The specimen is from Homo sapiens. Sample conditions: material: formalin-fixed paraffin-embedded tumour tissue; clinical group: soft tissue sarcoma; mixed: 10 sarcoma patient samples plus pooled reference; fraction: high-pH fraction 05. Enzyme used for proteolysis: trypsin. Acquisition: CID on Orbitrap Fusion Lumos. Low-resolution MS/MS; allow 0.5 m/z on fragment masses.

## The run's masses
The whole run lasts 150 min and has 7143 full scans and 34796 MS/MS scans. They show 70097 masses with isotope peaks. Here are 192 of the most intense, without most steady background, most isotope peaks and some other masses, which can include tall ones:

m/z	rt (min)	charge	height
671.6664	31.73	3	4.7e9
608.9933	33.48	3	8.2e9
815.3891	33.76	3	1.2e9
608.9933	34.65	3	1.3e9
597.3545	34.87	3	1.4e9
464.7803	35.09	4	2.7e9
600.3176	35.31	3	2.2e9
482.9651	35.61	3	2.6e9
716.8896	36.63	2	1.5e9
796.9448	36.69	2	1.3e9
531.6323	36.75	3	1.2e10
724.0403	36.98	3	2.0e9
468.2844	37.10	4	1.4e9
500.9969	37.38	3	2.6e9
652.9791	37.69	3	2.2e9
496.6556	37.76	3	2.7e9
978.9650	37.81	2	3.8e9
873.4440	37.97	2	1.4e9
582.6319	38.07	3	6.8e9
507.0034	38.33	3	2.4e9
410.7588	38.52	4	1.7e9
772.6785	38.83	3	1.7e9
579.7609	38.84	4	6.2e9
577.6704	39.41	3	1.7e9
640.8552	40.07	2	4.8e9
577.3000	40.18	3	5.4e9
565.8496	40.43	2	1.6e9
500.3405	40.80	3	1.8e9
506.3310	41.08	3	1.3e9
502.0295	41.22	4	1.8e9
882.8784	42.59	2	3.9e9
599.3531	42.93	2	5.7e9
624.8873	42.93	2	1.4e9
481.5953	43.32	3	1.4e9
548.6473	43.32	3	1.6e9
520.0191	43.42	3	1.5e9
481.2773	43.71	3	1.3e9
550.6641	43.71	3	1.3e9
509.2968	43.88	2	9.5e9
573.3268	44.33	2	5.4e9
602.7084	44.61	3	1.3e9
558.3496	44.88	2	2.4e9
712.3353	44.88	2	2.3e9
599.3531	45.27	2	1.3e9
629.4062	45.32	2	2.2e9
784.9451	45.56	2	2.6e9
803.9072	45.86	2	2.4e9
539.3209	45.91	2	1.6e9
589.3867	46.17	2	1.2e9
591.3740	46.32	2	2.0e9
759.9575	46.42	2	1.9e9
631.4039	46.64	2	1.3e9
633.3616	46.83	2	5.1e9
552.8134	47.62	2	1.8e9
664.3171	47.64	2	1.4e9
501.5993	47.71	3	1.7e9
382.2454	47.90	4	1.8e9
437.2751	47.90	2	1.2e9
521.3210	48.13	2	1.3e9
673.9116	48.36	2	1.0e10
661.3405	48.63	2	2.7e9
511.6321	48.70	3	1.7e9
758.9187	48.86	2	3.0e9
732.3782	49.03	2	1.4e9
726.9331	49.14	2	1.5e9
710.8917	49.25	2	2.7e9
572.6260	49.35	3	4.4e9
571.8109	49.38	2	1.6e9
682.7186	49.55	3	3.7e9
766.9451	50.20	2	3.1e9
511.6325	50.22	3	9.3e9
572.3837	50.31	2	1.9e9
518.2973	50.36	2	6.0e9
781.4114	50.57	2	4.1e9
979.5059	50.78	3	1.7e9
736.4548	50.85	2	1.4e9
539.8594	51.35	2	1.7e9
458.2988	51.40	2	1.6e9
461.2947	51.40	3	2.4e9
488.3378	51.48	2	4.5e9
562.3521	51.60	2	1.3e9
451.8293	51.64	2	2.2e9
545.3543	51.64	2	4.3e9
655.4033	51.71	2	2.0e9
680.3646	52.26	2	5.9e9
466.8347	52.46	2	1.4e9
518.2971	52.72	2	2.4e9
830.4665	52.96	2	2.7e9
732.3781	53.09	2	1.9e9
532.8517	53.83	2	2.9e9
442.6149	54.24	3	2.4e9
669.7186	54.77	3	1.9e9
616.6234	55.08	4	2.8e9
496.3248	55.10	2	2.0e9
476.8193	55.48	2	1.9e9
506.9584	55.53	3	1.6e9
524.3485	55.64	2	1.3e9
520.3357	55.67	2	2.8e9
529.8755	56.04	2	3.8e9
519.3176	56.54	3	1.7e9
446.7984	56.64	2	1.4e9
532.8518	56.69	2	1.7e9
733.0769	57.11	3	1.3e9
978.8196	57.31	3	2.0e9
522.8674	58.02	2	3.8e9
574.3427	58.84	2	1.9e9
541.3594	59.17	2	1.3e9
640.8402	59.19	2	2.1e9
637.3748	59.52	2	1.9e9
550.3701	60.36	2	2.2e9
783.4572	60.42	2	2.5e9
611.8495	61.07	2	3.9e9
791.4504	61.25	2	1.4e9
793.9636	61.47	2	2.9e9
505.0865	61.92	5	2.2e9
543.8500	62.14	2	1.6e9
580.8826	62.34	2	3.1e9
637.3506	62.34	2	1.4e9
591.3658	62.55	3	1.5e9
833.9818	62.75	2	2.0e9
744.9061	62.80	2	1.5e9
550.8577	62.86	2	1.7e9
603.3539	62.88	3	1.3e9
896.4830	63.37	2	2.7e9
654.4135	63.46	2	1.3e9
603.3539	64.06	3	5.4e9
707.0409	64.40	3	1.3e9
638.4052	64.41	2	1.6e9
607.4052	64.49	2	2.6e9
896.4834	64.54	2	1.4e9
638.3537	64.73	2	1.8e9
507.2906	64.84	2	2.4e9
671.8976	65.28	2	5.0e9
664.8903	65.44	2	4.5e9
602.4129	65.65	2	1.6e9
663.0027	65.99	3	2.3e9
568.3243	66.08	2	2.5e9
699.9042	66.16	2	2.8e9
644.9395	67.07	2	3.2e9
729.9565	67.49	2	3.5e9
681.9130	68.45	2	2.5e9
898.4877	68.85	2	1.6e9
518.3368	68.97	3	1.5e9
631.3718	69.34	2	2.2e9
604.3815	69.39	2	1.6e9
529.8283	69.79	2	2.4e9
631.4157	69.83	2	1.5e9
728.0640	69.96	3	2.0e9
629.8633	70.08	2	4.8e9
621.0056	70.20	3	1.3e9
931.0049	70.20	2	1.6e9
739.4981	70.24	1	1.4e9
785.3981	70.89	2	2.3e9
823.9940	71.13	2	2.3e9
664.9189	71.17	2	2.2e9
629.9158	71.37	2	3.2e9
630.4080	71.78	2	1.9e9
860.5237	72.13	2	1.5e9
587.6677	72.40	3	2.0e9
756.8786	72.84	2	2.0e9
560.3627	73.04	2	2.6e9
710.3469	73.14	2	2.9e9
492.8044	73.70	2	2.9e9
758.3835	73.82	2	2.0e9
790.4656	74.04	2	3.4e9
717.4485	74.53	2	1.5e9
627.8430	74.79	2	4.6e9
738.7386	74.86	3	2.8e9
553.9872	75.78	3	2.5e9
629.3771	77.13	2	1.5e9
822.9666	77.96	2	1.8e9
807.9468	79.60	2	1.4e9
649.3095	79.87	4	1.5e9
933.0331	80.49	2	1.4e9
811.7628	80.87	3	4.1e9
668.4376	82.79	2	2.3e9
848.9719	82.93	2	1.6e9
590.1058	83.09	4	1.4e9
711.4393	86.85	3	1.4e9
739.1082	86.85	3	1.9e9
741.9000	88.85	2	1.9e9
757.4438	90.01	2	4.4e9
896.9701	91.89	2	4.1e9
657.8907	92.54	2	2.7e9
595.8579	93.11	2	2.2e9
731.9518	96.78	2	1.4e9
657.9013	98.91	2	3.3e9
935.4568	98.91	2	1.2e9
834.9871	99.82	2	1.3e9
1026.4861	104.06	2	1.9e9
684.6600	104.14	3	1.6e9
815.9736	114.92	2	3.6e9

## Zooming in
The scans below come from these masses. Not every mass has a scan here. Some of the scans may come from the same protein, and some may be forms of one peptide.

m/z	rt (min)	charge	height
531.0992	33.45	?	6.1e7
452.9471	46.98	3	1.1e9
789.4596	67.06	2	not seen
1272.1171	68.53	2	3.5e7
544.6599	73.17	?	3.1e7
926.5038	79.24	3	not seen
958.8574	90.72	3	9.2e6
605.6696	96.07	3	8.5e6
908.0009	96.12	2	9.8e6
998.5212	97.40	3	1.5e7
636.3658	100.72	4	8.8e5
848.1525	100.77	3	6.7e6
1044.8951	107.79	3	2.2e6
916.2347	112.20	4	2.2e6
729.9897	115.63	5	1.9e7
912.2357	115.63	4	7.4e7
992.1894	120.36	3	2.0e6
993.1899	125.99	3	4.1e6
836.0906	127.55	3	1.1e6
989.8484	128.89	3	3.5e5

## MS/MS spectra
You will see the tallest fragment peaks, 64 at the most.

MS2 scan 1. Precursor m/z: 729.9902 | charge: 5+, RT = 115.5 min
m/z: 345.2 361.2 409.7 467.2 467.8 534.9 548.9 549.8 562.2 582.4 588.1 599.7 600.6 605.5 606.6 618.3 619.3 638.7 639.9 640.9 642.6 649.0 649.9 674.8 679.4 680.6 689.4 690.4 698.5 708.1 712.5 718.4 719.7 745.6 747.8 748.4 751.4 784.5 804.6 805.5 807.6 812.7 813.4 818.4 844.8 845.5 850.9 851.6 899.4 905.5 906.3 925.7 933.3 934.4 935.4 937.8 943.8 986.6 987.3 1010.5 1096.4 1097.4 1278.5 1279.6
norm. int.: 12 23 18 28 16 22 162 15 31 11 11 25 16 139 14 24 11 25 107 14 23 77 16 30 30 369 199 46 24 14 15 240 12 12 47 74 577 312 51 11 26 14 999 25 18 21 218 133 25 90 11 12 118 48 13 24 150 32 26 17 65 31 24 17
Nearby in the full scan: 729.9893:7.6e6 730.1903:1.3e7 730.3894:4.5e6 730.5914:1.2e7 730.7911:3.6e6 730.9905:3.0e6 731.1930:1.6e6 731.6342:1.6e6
Peptide call: (tmt)-MPC(cam)AEDYLSVVLNQLC(cam)VLHE(me)K(tmt)TPVSDR (55%); (tmt)-MPC(cam)AEDYLSVVLNQLC(cam)VLHEK(tmt)TPVSD(me)R (30%)
From: Albumin (ALB, P02768)
Identified fragments for the first candidate: b1 361.2 | b7²⁺ 548.9 | b8²⁺ 605.5 | b3 618.3 | b3 13C 619.3 | y14³⁺ 642.6 | y15³⁺ 680.6 | b4 689.4 | b4 13C 690.4 | y16³⁺ 718.4 | y17³⁺ 751.4 | y18³⁺ 784.5 | y19³⁺ 813.4 | b5 818.4 | y20³⁺ 850.9 | y21³⁺ or a6 905.5 | b6 933.3 | b6 13C 934.4 | y22³⁺ 943.8 | b7 1096.4 | b7 13C 1097.4 | b9-H2O 1278.5 | b9-H2O 13C 1279.6

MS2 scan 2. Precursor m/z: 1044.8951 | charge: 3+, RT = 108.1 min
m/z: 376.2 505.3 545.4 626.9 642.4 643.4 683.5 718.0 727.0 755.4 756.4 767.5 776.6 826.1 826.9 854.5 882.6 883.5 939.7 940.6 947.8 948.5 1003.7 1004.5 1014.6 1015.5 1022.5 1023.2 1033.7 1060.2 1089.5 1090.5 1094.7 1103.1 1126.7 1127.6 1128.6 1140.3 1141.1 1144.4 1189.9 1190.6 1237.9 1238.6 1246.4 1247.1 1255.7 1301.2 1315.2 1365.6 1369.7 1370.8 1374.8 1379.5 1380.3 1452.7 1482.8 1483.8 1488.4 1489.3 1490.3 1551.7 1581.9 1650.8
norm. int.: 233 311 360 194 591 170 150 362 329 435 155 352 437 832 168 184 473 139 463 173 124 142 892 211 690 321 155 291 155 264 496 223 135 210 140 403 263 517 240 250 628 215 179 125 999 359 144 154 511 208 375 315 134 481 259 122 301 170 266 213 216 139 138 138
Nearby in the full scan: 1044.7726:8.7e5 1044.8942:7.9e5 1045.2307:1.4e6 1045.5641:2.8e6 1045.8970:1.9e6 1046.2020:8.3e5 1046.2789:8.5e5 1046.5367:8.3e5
Peptide call: (tmt)-RMPC(cam)AEDYLSVVLNQLC(cam)VLHEK(tmt) (99%)
From: Albumin (ALB, P02768)
Identified fragments: y1 376.2 | y2 505.3 | b7²⁺ 545.4 | b8²⁺ 626.9 | y3 642.4 | y3 13C 643.4 | b9²⁺ 683.5 | b10²⁺ 727.0 | y4 755.4 | y4 13C 756.4 | b11-H2O²⁺ 767.5 | b11²⁺ 776.6 | b12²⁺ 826.1 | y5 854.5 | b13²⁺ 882.6 | b14²⁺ 939.7 | b15²⁺ 1003.7 | y6 1014.6 | y6 13C 1015.5 | y15²⁺ 1022.5 | b16²⁺ 1060.2 | b7 1089.5 | b7 13C 1090.5 | y7 1127.6 | y7 13C 1128.6 | b17²⁺ 1140.3 | y17²⁺ 1144.4 | b18²⁺ 1189.9 | y8-NH3 1238.6 | b19²⁺ 1246.4 | y8 1255.7 | b9 1365.6 | y9 1369.7 | y9 13C 1370.8 | b21²⁺ 1379.5 | b10 1452.7 | y10 1482.8 | y10 13C 1483.8 | b11 1551.7 | y11 1581.9 | b12 1650.8

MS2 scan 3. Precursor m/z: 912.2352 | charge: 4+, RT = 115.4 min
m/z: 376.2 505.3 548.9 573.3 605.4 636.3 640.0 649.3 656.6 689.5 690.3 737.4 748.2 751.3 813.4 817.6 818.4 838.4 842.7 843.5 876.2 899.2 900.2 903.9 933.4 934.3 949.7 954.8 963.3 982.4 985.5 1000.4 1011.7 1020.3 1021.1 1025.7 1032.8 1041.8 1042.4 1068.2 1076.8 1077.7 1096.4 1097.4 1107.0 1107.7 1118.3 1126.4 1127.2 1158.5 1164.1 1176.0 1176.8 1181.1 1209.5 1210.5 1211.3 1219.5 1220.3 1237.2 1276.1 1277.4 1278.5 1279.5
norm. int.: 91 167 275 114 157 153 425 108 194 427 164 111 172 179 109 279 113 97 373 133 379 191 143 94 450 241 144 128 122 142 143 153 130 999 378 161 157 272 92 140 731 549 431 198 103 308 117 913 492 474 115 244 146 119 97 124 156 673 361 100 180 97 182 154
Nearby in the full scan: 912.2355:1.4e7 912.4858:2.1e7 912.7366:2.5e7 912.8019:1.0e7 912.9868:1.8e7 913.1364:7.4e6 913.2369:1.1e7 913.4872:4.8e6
Peptide call: (tmt)-MPC(cam)AEDYLSVVLNQLC(cam)VLHE(me)K(tmt)TPVSDR (60%); (tmt)-MPC(cam)AEDYLSVVLNQLC(cam)VLHEK(tmt)TPVSD(me)R (20%)
From: Albumin (ALB, P02768), if the peptide is right
Identified fragments for the first candidate: y5 573.3 | b4 689.5 | b4 13C 690.3 | y17³⁺ 751.3 | y19³⁺ 813.4 | y12²⁺ 842.7 | y13²⁺ 899.2 | b6 933.4 | b6 13C 934.3 | y14²⁺ 963.3 | y15²⁺ 1020.3 | y16²⁺ 1076.8 | b7 1096.4 | b7 13C 1097.4 | y17²⁺ 1126.4 | y18²⁺ 1176.0 | b8 1209.5 | y19²⁺ 1219.5 | y20²⁺ 1276.1 | b9-H2O 1278.5 | b9-H2O 13C 1279.5

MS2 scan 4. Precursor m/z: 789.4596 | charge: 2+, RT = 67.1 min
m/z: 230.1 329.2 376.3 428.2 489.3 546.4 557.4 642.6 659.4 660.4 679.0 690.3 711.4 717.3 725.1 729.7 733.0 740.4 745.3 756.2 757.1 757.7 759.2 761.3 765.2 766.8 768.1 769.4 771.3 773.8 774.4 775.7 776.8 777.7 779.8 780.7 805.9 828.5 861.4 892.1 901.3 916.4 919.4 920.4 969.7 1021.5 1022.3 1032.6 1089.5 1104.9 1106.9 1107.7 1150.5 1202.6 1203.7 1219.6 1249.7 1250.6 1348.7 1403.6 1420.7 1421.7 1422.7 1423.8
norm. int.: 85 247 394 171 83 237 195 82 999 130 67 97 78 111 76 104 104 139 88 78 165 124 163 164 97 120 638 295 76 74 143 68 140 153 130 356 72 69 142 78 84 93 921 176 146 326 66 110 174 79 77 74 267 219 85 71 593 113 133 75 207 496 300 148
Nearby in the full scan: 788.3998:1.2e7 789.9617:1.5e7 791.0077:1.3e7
Peptide call: (tmt)-VVQ(deam)C(cam)SDLGLK(tmt) (99%)
From: Biglycan (BGN, P21810)
Identified fragments: b1 329.2 | y1 376.3 | b2 428.2 | y2 489.3 | y3 546.4 | b3 557.4 | y4 659.4 | y4 13C 660.4 | b4 717.3 | y5 774.4 | precursor-H2O²⁺ 780.7 | y6 861.4 | b6 919.4 | b6 13C 920.4 | y7 1021.5 | y7 13C 1022.3 | b7 1032.6 | b8 1089.5 | y8 1150.5 | b9 1202.6 | b9 13C 1203.7 | y9 1249.7 | y9 13C 1250.6

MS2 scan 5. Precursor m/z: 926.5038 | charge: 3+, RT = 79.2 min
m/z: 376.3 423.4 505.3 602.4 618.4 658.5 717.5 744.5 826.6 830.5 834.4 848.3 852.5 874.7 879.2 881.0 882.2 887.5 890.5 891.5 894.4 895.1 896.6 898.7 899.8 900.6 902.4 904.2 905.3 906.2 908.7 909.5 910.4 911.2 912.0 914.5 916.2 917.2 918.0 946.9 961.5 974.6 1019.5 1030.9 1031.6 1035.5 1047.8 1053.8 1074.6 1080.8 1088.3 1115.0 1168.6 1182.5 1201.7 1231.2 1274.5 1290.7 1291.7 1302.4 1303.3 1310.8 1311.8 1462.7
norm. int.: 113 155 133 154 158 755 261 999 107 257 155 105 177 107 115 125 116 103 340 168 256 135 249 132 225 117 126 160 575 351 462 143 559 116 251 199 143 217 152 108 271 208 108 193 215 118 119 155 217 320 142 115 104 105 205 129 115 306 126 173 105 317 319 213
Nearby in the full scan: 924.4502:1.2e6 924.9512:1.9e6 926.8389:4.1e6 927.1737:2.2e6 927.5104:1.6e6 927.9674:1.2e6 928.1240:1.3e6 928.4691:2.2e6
Peptide call: (tmt)-STSIVIMLTDGDANVGESRPEK(tmt) (99%)
From: Inter-alpha-trypsin inhibitor heavy chain H3 (ITIH3, Q06033)
Identified fragments: y1 376.3 | y5²⁺ 423.4 | y2 or b3 505.3 | y3 602.4 | b4 618.4 | y10²⁺ 658.5 | b5 717.5 | y12²⁺ 744.5 | b6 830.5 | y14²⁺ 852.5 | b16²⁺ 902.4 | y15²⁺ 908.7 | b7 961.5 | y6 or y16²⁺ 974.6 | y17²⁺ 1030.9 | y7 1031.6 | b8 1074.6 | y18²⁺ 1080.8 | b21²⁺ 1201.7 | y21²⁺ 1231.2 | b10 1290.7 | b10 13C 1291.7 | b12 1462.7

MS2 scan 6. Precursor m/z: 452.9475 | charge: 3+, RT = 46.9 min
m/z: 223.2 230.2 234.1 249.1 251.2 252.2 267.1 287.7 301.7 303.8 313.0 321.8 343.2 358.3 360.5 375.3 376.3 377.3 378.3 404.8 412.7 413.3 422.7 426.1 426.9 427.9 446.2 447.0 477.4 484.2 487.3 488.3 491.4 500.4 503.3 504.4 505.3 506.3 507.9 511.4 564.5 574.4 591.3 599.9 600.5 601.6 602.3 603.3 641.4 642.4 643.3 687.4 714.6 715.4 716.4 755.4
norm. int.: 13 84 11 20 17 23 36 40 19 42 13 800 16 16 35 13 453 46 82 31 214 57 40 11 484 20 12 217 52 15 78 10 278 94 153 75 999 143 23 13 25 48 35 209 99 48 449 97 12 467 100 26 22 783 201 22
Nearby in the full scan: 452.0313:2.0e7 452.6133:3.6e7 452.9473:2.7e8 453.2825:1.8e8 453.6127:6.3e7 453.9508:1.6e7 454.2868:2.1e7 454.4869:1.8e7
Relative to scan 2, this peptide measures about 1775.84 Da lighter. The peaks in common include scan 2's y1, y2, y3 and y4. Moved by the same mass, divided by the ion's charge: that scan's b21²⁺ to 491.4 (b6²⁺ here).
Peptide call: (tmt)-LC(cam)VLHEK(tmt) (90%)
From: Albumin (ALB, P02768)
Identified fragments: y3²⁺ 321.8 | y1 376.3 | y1 13C 377.3 | y4²⁺ 378.3 | b5²⁺ 426.9 | precursor-H2O³⁺ 447.0 | y2-H2O 487.3 | y2-H2O 13C 488.3 | b6²⁺ 491.4 | b2 503.3 | y2 505.3 | y2 13C 506.3 | y6²⁺ 507.9 | a3 574.4 | b3 602.3 | b3 13C 603.3 | y3 642.4 | y3 13C 643.3 | b4 715.4 | b4 13C 716.4 | y4 755.4

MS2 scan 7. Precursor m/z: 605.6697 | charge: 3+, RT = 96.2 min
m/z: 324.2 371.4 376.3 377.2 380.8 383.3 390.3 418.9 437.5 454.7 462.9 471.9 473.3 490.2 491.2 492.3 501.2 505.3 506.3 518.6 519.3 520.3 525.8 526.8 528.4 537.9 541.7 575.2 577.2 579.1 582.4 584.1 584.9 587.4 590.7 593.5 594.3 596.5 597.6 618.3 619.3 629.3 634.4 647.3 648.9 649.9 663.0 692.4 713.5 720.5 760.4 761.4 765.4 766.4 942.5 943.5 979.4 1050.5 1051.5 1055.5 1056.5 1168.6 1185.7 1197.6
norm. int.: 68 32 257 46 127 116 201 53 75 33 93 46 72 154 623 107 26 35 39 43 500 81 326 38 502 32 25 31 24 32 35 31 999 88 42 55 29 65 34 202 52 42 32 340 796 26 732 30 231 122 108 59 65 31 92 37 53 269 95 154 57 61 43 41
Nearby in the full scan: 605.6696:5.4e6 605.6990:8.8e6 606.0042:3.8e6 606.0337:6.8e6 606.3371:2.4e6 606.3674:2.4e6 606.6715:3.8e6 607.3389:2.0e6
Peptide call: (tmt)-AVMDDFAAFVE(me)K(tmt) (90%)
From: Albumin (ALB, P02768)
Identified fragments: y1 376.3 | y1 13C 377.2 | b7²⁺ 490.2 | y2-H2O 501.2 | y2 519.3 | y2 13C 520.3 | b8²⁺ 525.8 | y3 618.3 | y3 13C 619.3 | b10²⁺ 648.9 | b11²⁺ 720.5 | y4 765.4 | y4 13C 766.4 | b7 979.4 | b8 1050.5 | b8 13C 1051.5 | b9 1197.6

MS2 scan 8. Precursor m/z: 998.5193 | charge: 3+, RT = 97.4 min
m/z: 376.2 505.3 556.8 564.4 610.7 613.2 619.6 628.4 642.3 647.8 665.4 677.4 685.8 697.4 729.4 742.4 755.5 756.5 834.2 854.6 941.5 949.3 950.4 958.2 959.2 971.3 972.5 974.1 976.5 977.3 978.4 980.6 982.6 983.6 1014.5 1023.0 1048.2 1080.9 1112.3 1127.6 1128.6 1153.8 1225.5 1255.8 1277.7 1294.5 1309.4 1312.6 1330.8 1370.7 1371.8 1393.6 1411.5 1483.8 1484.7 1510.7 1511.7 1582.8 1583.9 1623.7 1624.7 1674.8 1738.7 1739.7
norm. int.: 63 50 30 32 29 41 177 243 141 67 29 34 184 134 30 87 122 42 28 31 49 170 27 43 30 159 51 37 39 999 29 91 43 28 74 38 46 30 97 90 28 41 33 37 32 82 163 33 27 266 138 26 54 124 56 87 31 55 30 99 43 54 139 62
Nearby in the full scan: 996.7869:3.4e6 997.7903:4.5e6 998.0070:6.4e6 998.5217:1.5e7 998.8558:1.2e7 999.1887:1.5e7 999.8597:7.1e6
Relative to scan 2, this peptide measures about 139.13 Da lighter. The peaks in common include that scan's y1, y2, y3, y4, y5, y6, y7 and y8.
Peptide call: (tmt)-MP(ox)C(cam)AEDYLSVVLN(deam)QLC(cam)VLHEK(tmt) (80%); (tmt)-M(ox)PC(cam)AEDYLSVVLN(deam)QLC(cam)VLHEK(tmt) (20%)
From: Albumin (ALB, P02768)
Identified fragments for the first candidate: y1 376.2 | y2 505.3 | y7²⁺ 564.4 | y8²⁺ or y14³⁺ 628.4 | y3 642.3 | y9²⁺ 685.8 | b10-H2O²⁺ 697.4 | y10²⁺ 742.4 | y4 755.5 | y4 13C 756.5 | b5 834.2 | y5 854.6 | y14²⁺ 941.5 | b6 949.3 | b6 13C 950.4 | y6 1014.5 | y15²⁺ 1023.0 | b7 1112.3 | y7 1127.6 | y7 13C 1128.6 | b8 1225.5 | y8 1255.8 | b9-H2O 1294.5 | b20²⁺ 1309.4 | b9 1312.6 | y9 1370.7 | y9 13C 1371.8 | b10-H2O 1393.6 | b10 1411.5 | y10 1483.8 | y10 13C 1484.7 | b11 1510.7 | b11 13C 1511.7 | y11 1582.8 | y11 13C 1583.9 | b12 1623.7 | b12 13C 1624.7 | b13 1738.7 | b13 13C 1739.7

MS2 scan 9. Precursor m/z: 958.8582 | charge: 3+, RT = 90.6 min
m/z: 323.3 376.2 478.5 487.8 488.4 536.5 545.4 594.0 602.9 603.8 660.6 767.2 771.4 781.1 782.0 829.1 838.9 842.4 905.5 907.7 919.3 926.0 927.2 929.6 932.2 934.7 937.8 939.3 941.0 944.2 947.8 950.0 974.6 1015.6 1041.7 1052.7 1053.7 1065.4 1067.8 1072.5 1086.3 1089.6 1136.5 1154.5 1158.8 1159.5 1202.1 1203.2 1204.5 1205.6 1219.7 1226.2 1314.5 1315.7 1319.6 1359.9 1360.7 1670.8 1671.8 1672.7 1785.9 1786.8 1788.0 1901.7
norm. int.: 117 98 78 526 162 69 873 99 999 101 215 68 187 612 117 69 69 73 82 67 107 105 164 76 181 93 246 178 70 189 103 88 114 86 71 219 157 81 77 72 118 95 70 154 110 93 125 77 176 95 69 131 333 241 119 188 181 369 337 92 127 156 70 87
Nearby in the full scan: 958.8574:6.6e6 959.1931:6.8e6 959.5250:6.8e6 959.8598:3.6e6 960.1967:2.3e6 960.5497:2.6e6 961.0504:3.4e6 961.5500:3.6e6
Peptide call: (tmt)-EISPDTTLLDLQN(deam)N(deam)DISELRK(tmt) (99%)
From: Biglycan (BGN, P21810)
Identified fragments: y3²⁺ 323.3 | y1 376.2 | y6²⁺ 487.8 | y7²⁺ 545.4 | y8²⁺ 602.9 | y9²⁺ 660.6 | b5 771.4 | y11²⁺ 781.1 | y12²⁺ 838.9 | y6 974.6 | y16²⁺ 1052.7 | y7-NH3 1072.5 | y7 1089.6 | y18²⁺ 1158.8 | y19²⁺ 1202.1 | y8 1204.5 | y8 13C 1205.6 | b10 1314.5 | b10 13C 1315.7 | y9 1319.6 | b13 1670.8 | b13 13C 1671.8 | b14 1785.9 | b14 13C 1786.8

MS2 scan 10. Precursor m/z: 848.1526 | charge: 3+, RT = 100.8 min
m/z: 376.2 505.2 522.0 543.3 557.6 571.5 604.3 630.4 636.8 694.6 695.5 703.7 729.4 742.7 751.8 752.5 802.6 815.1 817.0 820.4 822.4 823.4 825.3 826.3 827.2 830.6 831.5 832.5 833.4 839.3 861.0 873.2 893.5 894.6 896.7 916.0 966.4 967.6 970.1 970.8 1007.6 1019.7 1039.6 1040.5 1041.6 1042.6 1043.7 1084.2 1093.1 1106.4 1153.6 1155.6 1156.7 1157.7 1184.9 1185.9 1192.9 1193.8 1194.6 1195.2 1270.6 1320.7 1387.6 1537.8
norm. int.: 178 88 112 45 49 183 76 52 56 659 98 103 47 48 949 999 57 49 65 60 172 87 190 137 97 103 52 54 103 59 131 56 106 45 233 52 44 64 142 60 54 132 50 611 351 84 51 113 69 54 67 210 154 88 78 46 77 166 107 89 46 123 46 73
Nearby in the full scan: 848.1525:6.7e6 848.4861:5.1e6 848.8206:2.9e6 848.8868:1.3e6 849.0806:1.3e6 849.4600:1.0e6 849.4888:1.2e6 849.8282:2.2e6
Peptide call: (tmt)-E(me)QLK(tmt)AVMDDFAAFVEK(tmt) (85%)
From: Albumin (ALB, P02768)
Identified fragments: y1 376.2 | y2 505.2 | b5²⁺ 522.0 | b6²⁺ 571.5 | y3 604.3 | b7²⁺ 636.8 | b8²⁺ 694.6 | b9²⁺ 751.8 | y5 822.4 | y5 13C 823.4 | b10²⁺ 825.3 | b11²⁺ 861.0 | y6 893.5 | y6 13C 894.6 | b12²⁺ 896.7 | b13²⁺ 970.1 | b14²⁺ 1019.7 | y7 1040.5 | y7 13C 1041.6 | b15²⁺ 1084.2 | y8 1155.6 | y8 13C 1156.7 | y9 1270.6

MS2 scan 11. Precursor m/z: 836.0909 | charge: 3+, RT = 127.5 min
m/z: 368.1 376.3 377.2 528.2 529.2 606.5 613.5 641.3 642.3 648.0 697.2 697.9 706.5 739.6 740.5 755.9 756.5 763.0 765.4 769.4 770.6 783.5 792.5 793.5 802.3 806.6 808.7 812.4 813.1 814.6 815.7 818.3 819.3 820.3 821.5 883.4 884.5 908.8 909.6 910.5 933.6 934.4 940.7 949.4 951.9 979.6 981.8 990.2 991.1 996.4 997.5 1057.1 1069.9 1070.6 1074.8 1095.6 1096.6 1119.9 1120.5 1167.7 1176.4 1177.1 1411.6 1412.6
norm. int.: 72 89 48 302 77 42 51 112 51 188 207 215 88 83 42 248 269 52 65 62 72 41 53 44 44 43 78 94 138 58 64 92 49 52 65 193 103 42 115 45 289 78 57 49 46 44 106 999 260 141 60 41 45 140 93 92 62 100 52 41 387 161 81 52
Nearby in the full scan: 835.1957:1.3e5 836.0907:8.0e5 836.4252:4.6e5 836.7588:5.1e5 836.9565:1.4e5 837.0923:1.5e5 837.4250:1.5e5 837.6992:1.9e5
Peptide call: (tmt)-M(ox)PC(cam)AEDYLSVVLNQLC(cam)VLH (85%); (tmt)-MP(ox)C(cam)AEDYLSVVLNQLC(cam)VLH (10%)
From: Albumin (ALB, P02768)
Identified fragments for the first candidate: y3 368.1 | b1 377.2 | y4 528.2 | y4 13C 529.2 | y5 641.3 | y5 13C 642.3 | b9-H2O²⁺ 648.0 | y12²⁺ 697.9 | b10²⁺ 706.5 | b11²⁺ 755.9 | y6 769.4 | b12²⁺ 812.4 | y7 883.4 | y7 13C 884.5 | b14²⁺ 933.6 | b6 949.4 | b15²⁺ 990.2 | y8 996.4 | y8 13C 997.5 | y9 1095.6 | y9 13C 1096.6 | b17²⁺ 1119.9 | b18²⁺ 1176.4 | b10 1411.6 | b10 13C 1412.6

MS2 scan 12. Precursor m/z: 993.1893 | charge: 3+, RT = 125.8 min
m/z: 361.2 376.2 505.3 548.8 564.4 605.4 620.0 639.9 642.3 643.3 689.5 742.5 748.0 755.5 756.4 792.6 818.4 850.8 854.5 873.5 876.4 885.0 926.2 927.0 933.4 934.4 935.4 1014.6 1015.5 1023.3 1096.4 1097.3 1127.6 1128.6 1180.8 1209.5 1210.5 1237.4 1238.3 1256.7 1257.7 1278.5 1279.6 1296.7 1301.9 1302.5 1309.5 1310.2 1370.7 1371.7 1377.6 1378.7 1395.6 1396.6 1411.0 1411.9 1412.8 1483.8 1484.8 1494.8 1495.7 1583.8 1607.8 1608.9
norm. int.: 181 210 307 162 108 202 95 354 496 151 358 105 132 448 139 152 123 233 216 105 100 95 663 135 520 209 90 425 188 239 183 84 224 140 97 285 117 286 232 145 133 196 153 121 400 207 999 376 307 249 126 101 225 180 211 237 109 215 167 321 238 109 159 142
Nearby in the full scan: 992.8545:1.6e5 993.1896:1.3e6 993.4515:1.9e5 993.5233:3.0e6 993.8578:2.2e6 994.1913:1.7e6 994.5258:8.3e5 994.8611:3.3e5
Compared with scan 2, this peptide measures about 155.12 Da lighter. Recurring here: scan 2's y1, y2, y3, y4, y5, y6 and y7. Shifted by that mass, divided by the ion's charge: scan 2's b15²⁺ to 926.2 (b14²⁺ here), b21²⁺ to 1301.9 (b20²⁺ here).
Peptide call: (tmt)-MPC(cam)AEDYLSVVLNQ(deam)LC(cam)VLHEK(tmt) (85%); (tmt)-MPC(cam)AEDYLSVVLN(deam)QLC(cam)VLHEK(tmt) (10%)
From: Albumin (ALB, P02768)
Identified fragments for the first candidate: b1 361.2 | y1 376.2 | y2 505.3 | y7²⁺ 564.4 | b8²⁺ 605.4 | y3 642.3 | y3 13C 643.3 | b10-H2O²⁺ 689.5 | y10²⁺ 742.5 | b11²⁺ 748.0 | y4 755.5 | y4 13C 756.4 | b5 818.4 | y5 854.5 | y13²⁺ 885.0 | b14²⁺ 926.2 | b6 933.4 | b6 13C 934.4 | y6 1014.6 | y6 13C 1015.5 | y15²⁺ 1023.3 | b7 1096.4 | b7 13C 1097.3 | y7 1127.6 | y7 13C 1128.6 | y18²⁺ 1180.8 | b8 1209.5 | b8 13C 1210.5 | b19²⁺ 1237.4 | y8 1256.7 | y8 13C 1257.7 | b9-H2O 1278.5 | b9-H2O 13C 1279.6 | b9 1296.7 | b20²⁺ 1301.9 | y20²⁺ 1309.5 | y9 1370.7 | y9 13C 1371.7 | b10-H2O 1377.6 | b10-H2O 13C 1378.7 | b10 1395.6 | b10 13C 1396.6 | y10 1483.8 | y10 13C 1484.8 | b11 1494.8 | b11 13C 1495.7 | b12 1607.8 | b12 13C 1608.9

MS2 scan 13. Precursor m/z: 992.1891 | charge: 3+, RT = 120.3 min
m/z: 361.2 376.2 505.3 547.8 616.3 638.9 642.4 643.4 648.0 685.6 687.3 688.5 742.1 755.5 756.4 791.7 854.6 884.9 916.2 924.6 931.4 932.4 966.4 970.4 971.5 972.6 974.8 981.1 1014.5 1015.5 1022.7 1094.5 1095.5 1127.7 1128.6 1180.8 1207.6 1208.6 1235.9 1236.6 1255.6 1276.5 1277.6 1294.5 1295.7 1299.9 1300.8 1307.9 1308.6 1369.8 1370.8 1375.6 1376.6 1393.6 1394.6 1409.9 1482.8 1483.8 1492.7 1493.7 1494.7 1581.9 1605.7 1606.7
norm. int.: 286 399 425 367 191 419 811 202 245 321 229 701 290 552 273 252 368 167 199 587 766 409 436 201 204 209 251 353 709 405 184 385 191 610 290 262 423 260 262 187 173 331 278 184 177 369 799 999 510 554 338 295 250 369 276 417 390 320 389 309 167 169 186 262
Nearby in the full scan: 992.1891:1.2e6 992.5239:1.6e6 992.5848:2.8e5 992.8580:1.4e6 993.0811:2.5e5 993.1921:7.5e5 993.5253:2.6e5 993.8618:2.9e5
Against scan 12, the neutral mass is about 3.00 Da lighter. The peaks in common include that scan's y2, y3, y4, y5, y6, y7, y10²⁺ and y13²⁺. Moved by the same mass, divided by the ion's charge: that scan's b14²⁺ to 924.6, b19²⁺ to 1235.9, y20²⁺ to 1307.9.
Peptide call: (tmt)-MP(ox)C(cam)AE(-h2o)DYLSVVLNQLC(cam)VLHEK(tmt) (85%)
From: Albumin (ALB, P02768)
Identified fragments: b1 361.2 | y1 376.2 | y2 505.3 | b3-H2O 616.3 | y3 642.4 | y3 13C 643.4 | b9²⁺ 648.0 | y9²⁺ 685.6 | b4-H2O 687.3 | b10-H2O²⁺ 688.5 | y10²⁺ 742.1 | y4 755.5 | y4 13C 756.4 | y11²⁺ 791.7 | y5 854.6 | y13²⁺ 884.9 | b14²⁺ 924.6 | b6 931.4 | b6 13C 932.4 | b15²⁺ 981.1 | y6 1014.5 | y6 13C 1015.5 | y15²⁺ 1022.7 | b7 1094.5 | b7 13C 1095.5 | y7 1127.7 | y7 13C 1128.6 | b8 1207.6 | b8 13C 1208.6 | b19²⁺ 1235.9 | y8 1255.6 | b9-H2O 1276.5 | b9-H2O 13C 1277.6 | b9 1294.5 | b9 13C 1295.7 | y20²⁺ 1307.9 | y9 1369.8 | y9 13C 1370.8 | b10-H2O 1375.6 | b10-H2O 13C 1376.6 | b10 1393.6 | b10 13C 1394.6 | y10 1482.8 | y10 13C 1483.8 | b11 1492.7 | b11 13C 1493.7 | y11 1581.9 | b12 1605.7

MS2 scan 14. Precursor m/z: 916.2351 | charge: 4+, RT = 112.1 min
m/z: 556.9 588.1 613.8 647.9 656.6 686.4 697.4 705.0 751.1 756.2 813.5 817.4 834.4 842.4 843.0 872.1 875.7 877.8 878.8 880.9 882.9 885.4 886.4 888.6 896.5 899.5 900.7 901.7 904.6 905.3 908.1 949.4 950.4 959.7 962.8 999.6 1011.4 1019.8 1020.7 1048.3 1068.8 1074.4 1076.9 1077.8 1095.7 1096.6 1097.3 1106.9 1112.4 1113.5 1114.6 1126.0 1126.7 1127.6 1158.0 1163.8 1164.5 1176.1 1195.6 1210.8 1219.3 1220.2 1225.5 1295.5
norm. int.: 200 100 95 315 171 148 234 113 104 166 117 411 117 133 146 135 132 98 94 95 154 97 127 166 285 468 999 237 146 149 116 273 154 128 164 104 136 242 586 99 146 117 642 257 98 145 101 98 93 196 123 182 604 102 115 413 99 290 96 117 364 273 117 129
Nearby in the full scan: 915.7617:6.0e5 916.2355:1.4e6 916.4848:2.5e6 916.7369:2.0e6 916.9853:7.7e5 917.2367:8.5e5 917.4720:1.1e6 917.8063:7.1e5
Peptide call: (tmt)-M(ox)PC(cam)AEDYLSVVLNQLC(cam)VLHE(me)K(tmt)TPVSDR (40%); (tmt)-M(ox)PC(cam)AEDYLSVVLNQLC(cam)VLHEK(tmt)TPVSD(me)R (35%)
From: Albumin (ALB, P02768), if the peptide is right
Identified fragments for the first candidate: b5 834.4 | b6 949.4 | b6 13C 950.4 | y16²⁺ 1076.9 | b7 1112.4 | b26³⁺ 1163.8 | b18²⁺ or y18²⁺ 1176.1 | y19²⁺ 1219.3 | b8 1225.5

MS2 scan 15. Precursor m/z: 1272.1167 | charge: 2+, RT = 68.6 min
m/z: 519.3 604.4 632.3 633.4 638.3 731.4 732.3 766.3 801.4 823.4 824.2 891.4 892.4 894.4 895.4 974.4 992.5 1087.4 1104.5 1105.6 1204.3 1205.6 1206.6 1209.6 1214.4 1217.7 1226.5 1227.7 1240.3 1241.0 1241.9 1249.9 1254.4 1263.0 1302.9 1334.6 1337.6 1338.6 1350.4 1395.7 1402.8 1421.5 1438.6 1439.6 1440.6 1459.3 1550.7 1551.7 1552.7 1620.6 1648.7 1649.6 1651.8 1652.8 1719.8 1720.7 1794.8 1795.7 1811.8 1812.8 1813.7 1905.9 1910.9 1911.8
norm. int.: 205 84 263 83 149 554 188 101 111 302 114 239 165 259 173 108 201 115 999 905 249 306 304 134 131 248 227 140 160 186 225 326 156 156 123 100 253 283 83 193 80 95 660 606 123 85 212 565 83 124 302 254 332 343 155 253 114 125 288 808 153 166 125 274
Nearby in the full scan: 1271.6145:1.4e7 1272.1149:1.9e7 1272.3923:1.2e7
Peptide call: (tmt)-EC(cam)LVC(cam)TGC(cam)QTPLAGQQFTSR with an M+1 precursor (50%); (tmt)-EC(cam)LVC(cam)TGC(cam)Q(deam)TPLAGQQFTSR (35%); (tmt)-EC(cam)LVC(cam)TGC(cam)QTPLAGQ(deam)QFTSR (10%)
From: Four and a half LIM domains protein 3 (FHL3, Q13643)
Identified fragments for the first candidate: b2 519.3 | a3 604.4 | b3 632.3 | b3 13C 633.4 | y5 638.3 | b4 731.4 | b4 13C 732.3 | y6 766.3 | y7 823.4 | y7 13C 824.2 | b5 891.4 | b5 13C 892.4 | y8 894.4 | y8 13C 895.4 | b6-H2O 974.4 | b6 992.5 | y10 1104.5 | y11 1205.6 | b8 1209.6 | b9 1337.6 | b10-NH3 1421.5 | b10 1438.6 | b10 13C 1439.6 | y14 1550.7 | b12 1648.7 | b12 13C 1649.6 | y15 1651.8 | y15 13C 1652.8 | b13 1719.8 | y16 1811.8 | y17 1910.9

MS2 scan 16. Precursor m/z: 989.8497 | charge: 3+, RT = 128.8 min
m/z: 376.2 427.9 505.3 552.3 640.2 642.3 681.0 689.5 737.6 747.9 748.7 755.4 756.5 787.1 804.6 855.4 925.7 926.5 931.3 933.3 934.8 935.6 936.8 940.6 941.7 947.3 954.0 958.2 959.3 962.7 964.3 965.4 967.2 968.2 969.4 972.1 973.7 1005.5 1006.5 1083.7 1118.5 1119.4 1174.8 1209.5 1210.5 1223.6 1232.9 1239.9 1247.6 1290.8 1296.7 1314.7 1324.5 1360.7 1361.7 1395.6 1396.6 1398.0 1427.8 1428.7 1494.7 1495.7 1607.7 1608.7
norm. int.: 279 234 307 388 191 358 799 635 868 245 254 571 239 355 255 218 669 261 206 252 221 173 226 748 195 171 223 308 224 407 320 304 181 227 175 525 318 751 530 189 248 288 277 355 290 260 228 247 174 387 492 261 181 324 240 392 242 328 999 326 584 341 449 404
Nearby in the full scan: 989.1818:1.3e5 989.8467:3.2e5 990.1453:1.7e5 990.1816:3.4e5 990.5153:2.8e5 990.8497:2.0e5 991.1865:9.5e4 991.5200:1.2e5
Against scan 12, this peptide measures about 10.02 Da lighter. Shared peaks include that scan's b10, b11, b11²⁺, b12, y1, y2, y3 and y4. Shifted by that mass, divided by the ion's charge: that scan's y9 to 1360.7, y10²⁺ to 737.6.
Peptide call: (tmt)-MPC(cam)AEDYLSVVLNQLC(triox)VLHEK(tmt) (90%)
From: Albumin (ALB, P02768)
Identified fragments: y1 376.2 | y5²⁺ 427.9 | y2 505.3 | y3 642.3 | y9²⁺ 681.0 | b10-H2O²⁺ or b4 689.5 | y10²⁺ 737.6 | b11²⁺ 747.9 | y4 755.4 | y4 13C 756.5 | y11²⁺ 787.1 | b12²⁺ 804.6 | b14²⁺ 925.7 | b6 933.3 | y14²⁺ 936.8 | y6 1005.5 | y6 13C 1006.5 | y7 1118.5 | b8 1209.5 | b8 13C 1210.5 | b19-NH3²⁺ or b19-H2O²⁺ 1223.6 | b20²⁺ or b9 1296.7 | y9 1360.7 | y9 13C 1361.7 | b10 1395.6 | b10 13C 1396.6 | b11 1494.7 | b11 13C 1495.7 | b12 1607.7 | b12 13C 1608.7

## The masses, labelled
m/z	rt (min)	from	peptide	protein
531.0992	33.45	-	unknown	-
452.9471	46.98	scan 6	(tmt)-LC(cam)VLHEK(tmt)	ALB
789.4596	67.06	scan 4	(tmt)-VVQ(deam)C(cam)SDLGLK(tmt)	BGN
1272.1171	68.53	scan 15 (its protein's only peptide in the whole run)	(tmt)-EC(cam)LVC(cam)TGC(cam)QTPLAGQQFTSR with an M+1 precursor (uncertain)	FHL3 (rests on one peptide)
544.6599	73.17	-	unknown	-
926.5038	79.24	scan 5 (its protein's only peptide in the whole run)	(tmt)-STSIVIMLTDGDANVGESRPEK(tmt)	ITIH3 (rests on one peptide)
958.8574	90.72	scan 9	(tmt)-EISPDTTLLDLQN(deam)N(deam)DISELRK(tmt)	BGN
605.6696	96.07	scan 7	(tmt)-AVMDDFAAFVE(me)K(tmt)	ALB
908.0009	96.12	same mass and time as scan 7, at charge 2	(tmt)-AVMDDFAAFVE(me)K(tmt)	ALB
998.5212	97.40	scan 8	(tmt)-MP(ox)C(cam)AEDYLSVVLN(deam)QLC(cam)VLHEK(tmt) (site uncertain)	ALB
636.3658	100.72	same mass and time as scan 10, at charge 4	(tmt)-E(me)QLK(tmt)AVMDDFAAFVEK(tmt)	ALB
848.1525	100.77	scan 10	(tmt)-E(me)QLK(tmt)AVMDDFAAFVEK(tmt)	ALB
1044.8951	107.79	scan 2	(tmt)-RMPC(cam)AEDYLSVVLNQLC(cam)VLHEK(tmt)	ALB
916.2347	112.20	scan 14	(tmt)-M(ox)PC(cam)AEDYLSVVLNQLC(cam)VLHE(me)K(tmt)TPVSDR (only a guess)	ALB, if the peptide is right
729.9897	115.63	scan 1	(tmt)-MPC(cam)AEDYLSVVLNQLC(cam)VLHE(me)K(tmt)TPVSDR (site uncertain)	ALB
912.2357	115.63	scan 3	(tmt)-MPC(cam)AEDYLSVVLNQLC(cam)VLHE(me)K(tmt)TPVSDR (uncertain)	ALB, if the peptide is right
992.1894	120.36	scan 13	(tmt)-MP(ox)C(cam)AE(-h2o)DYLSVVLNQLC(cam)VLHEK(tmt)	ALB
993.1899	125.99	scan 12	(tmt)-MPC(cam)AEDYLSVVLNQ(deam)LC(cam)VLHEK(tmt) (site uncertain)	ALB
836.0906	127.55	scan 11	(tmt)-M(ox)PC(cam)AEDYLSVVLNQLC(cam)VLH (site uncertain)	ALB
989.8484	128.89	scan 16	(tmt)-MPC(cam)AEDYLSVVLNQLC(triox)VLHEK(tmt)	ALB

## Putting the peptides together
- Scans 1, 2, 6, 7, 8, 10, 11, 12, 13 and 16: 7 peptides of Albumin (ALB, P02768). These scans cover residues 469-496 and 566-581 of its 609 residues. Scans 3 and 14 may belong here too.
- Scans 4 and 9: 2 peptides of Biglycan (BGN, P21810). These scans cover residues 73-82 and 87-107 of its 368 residues.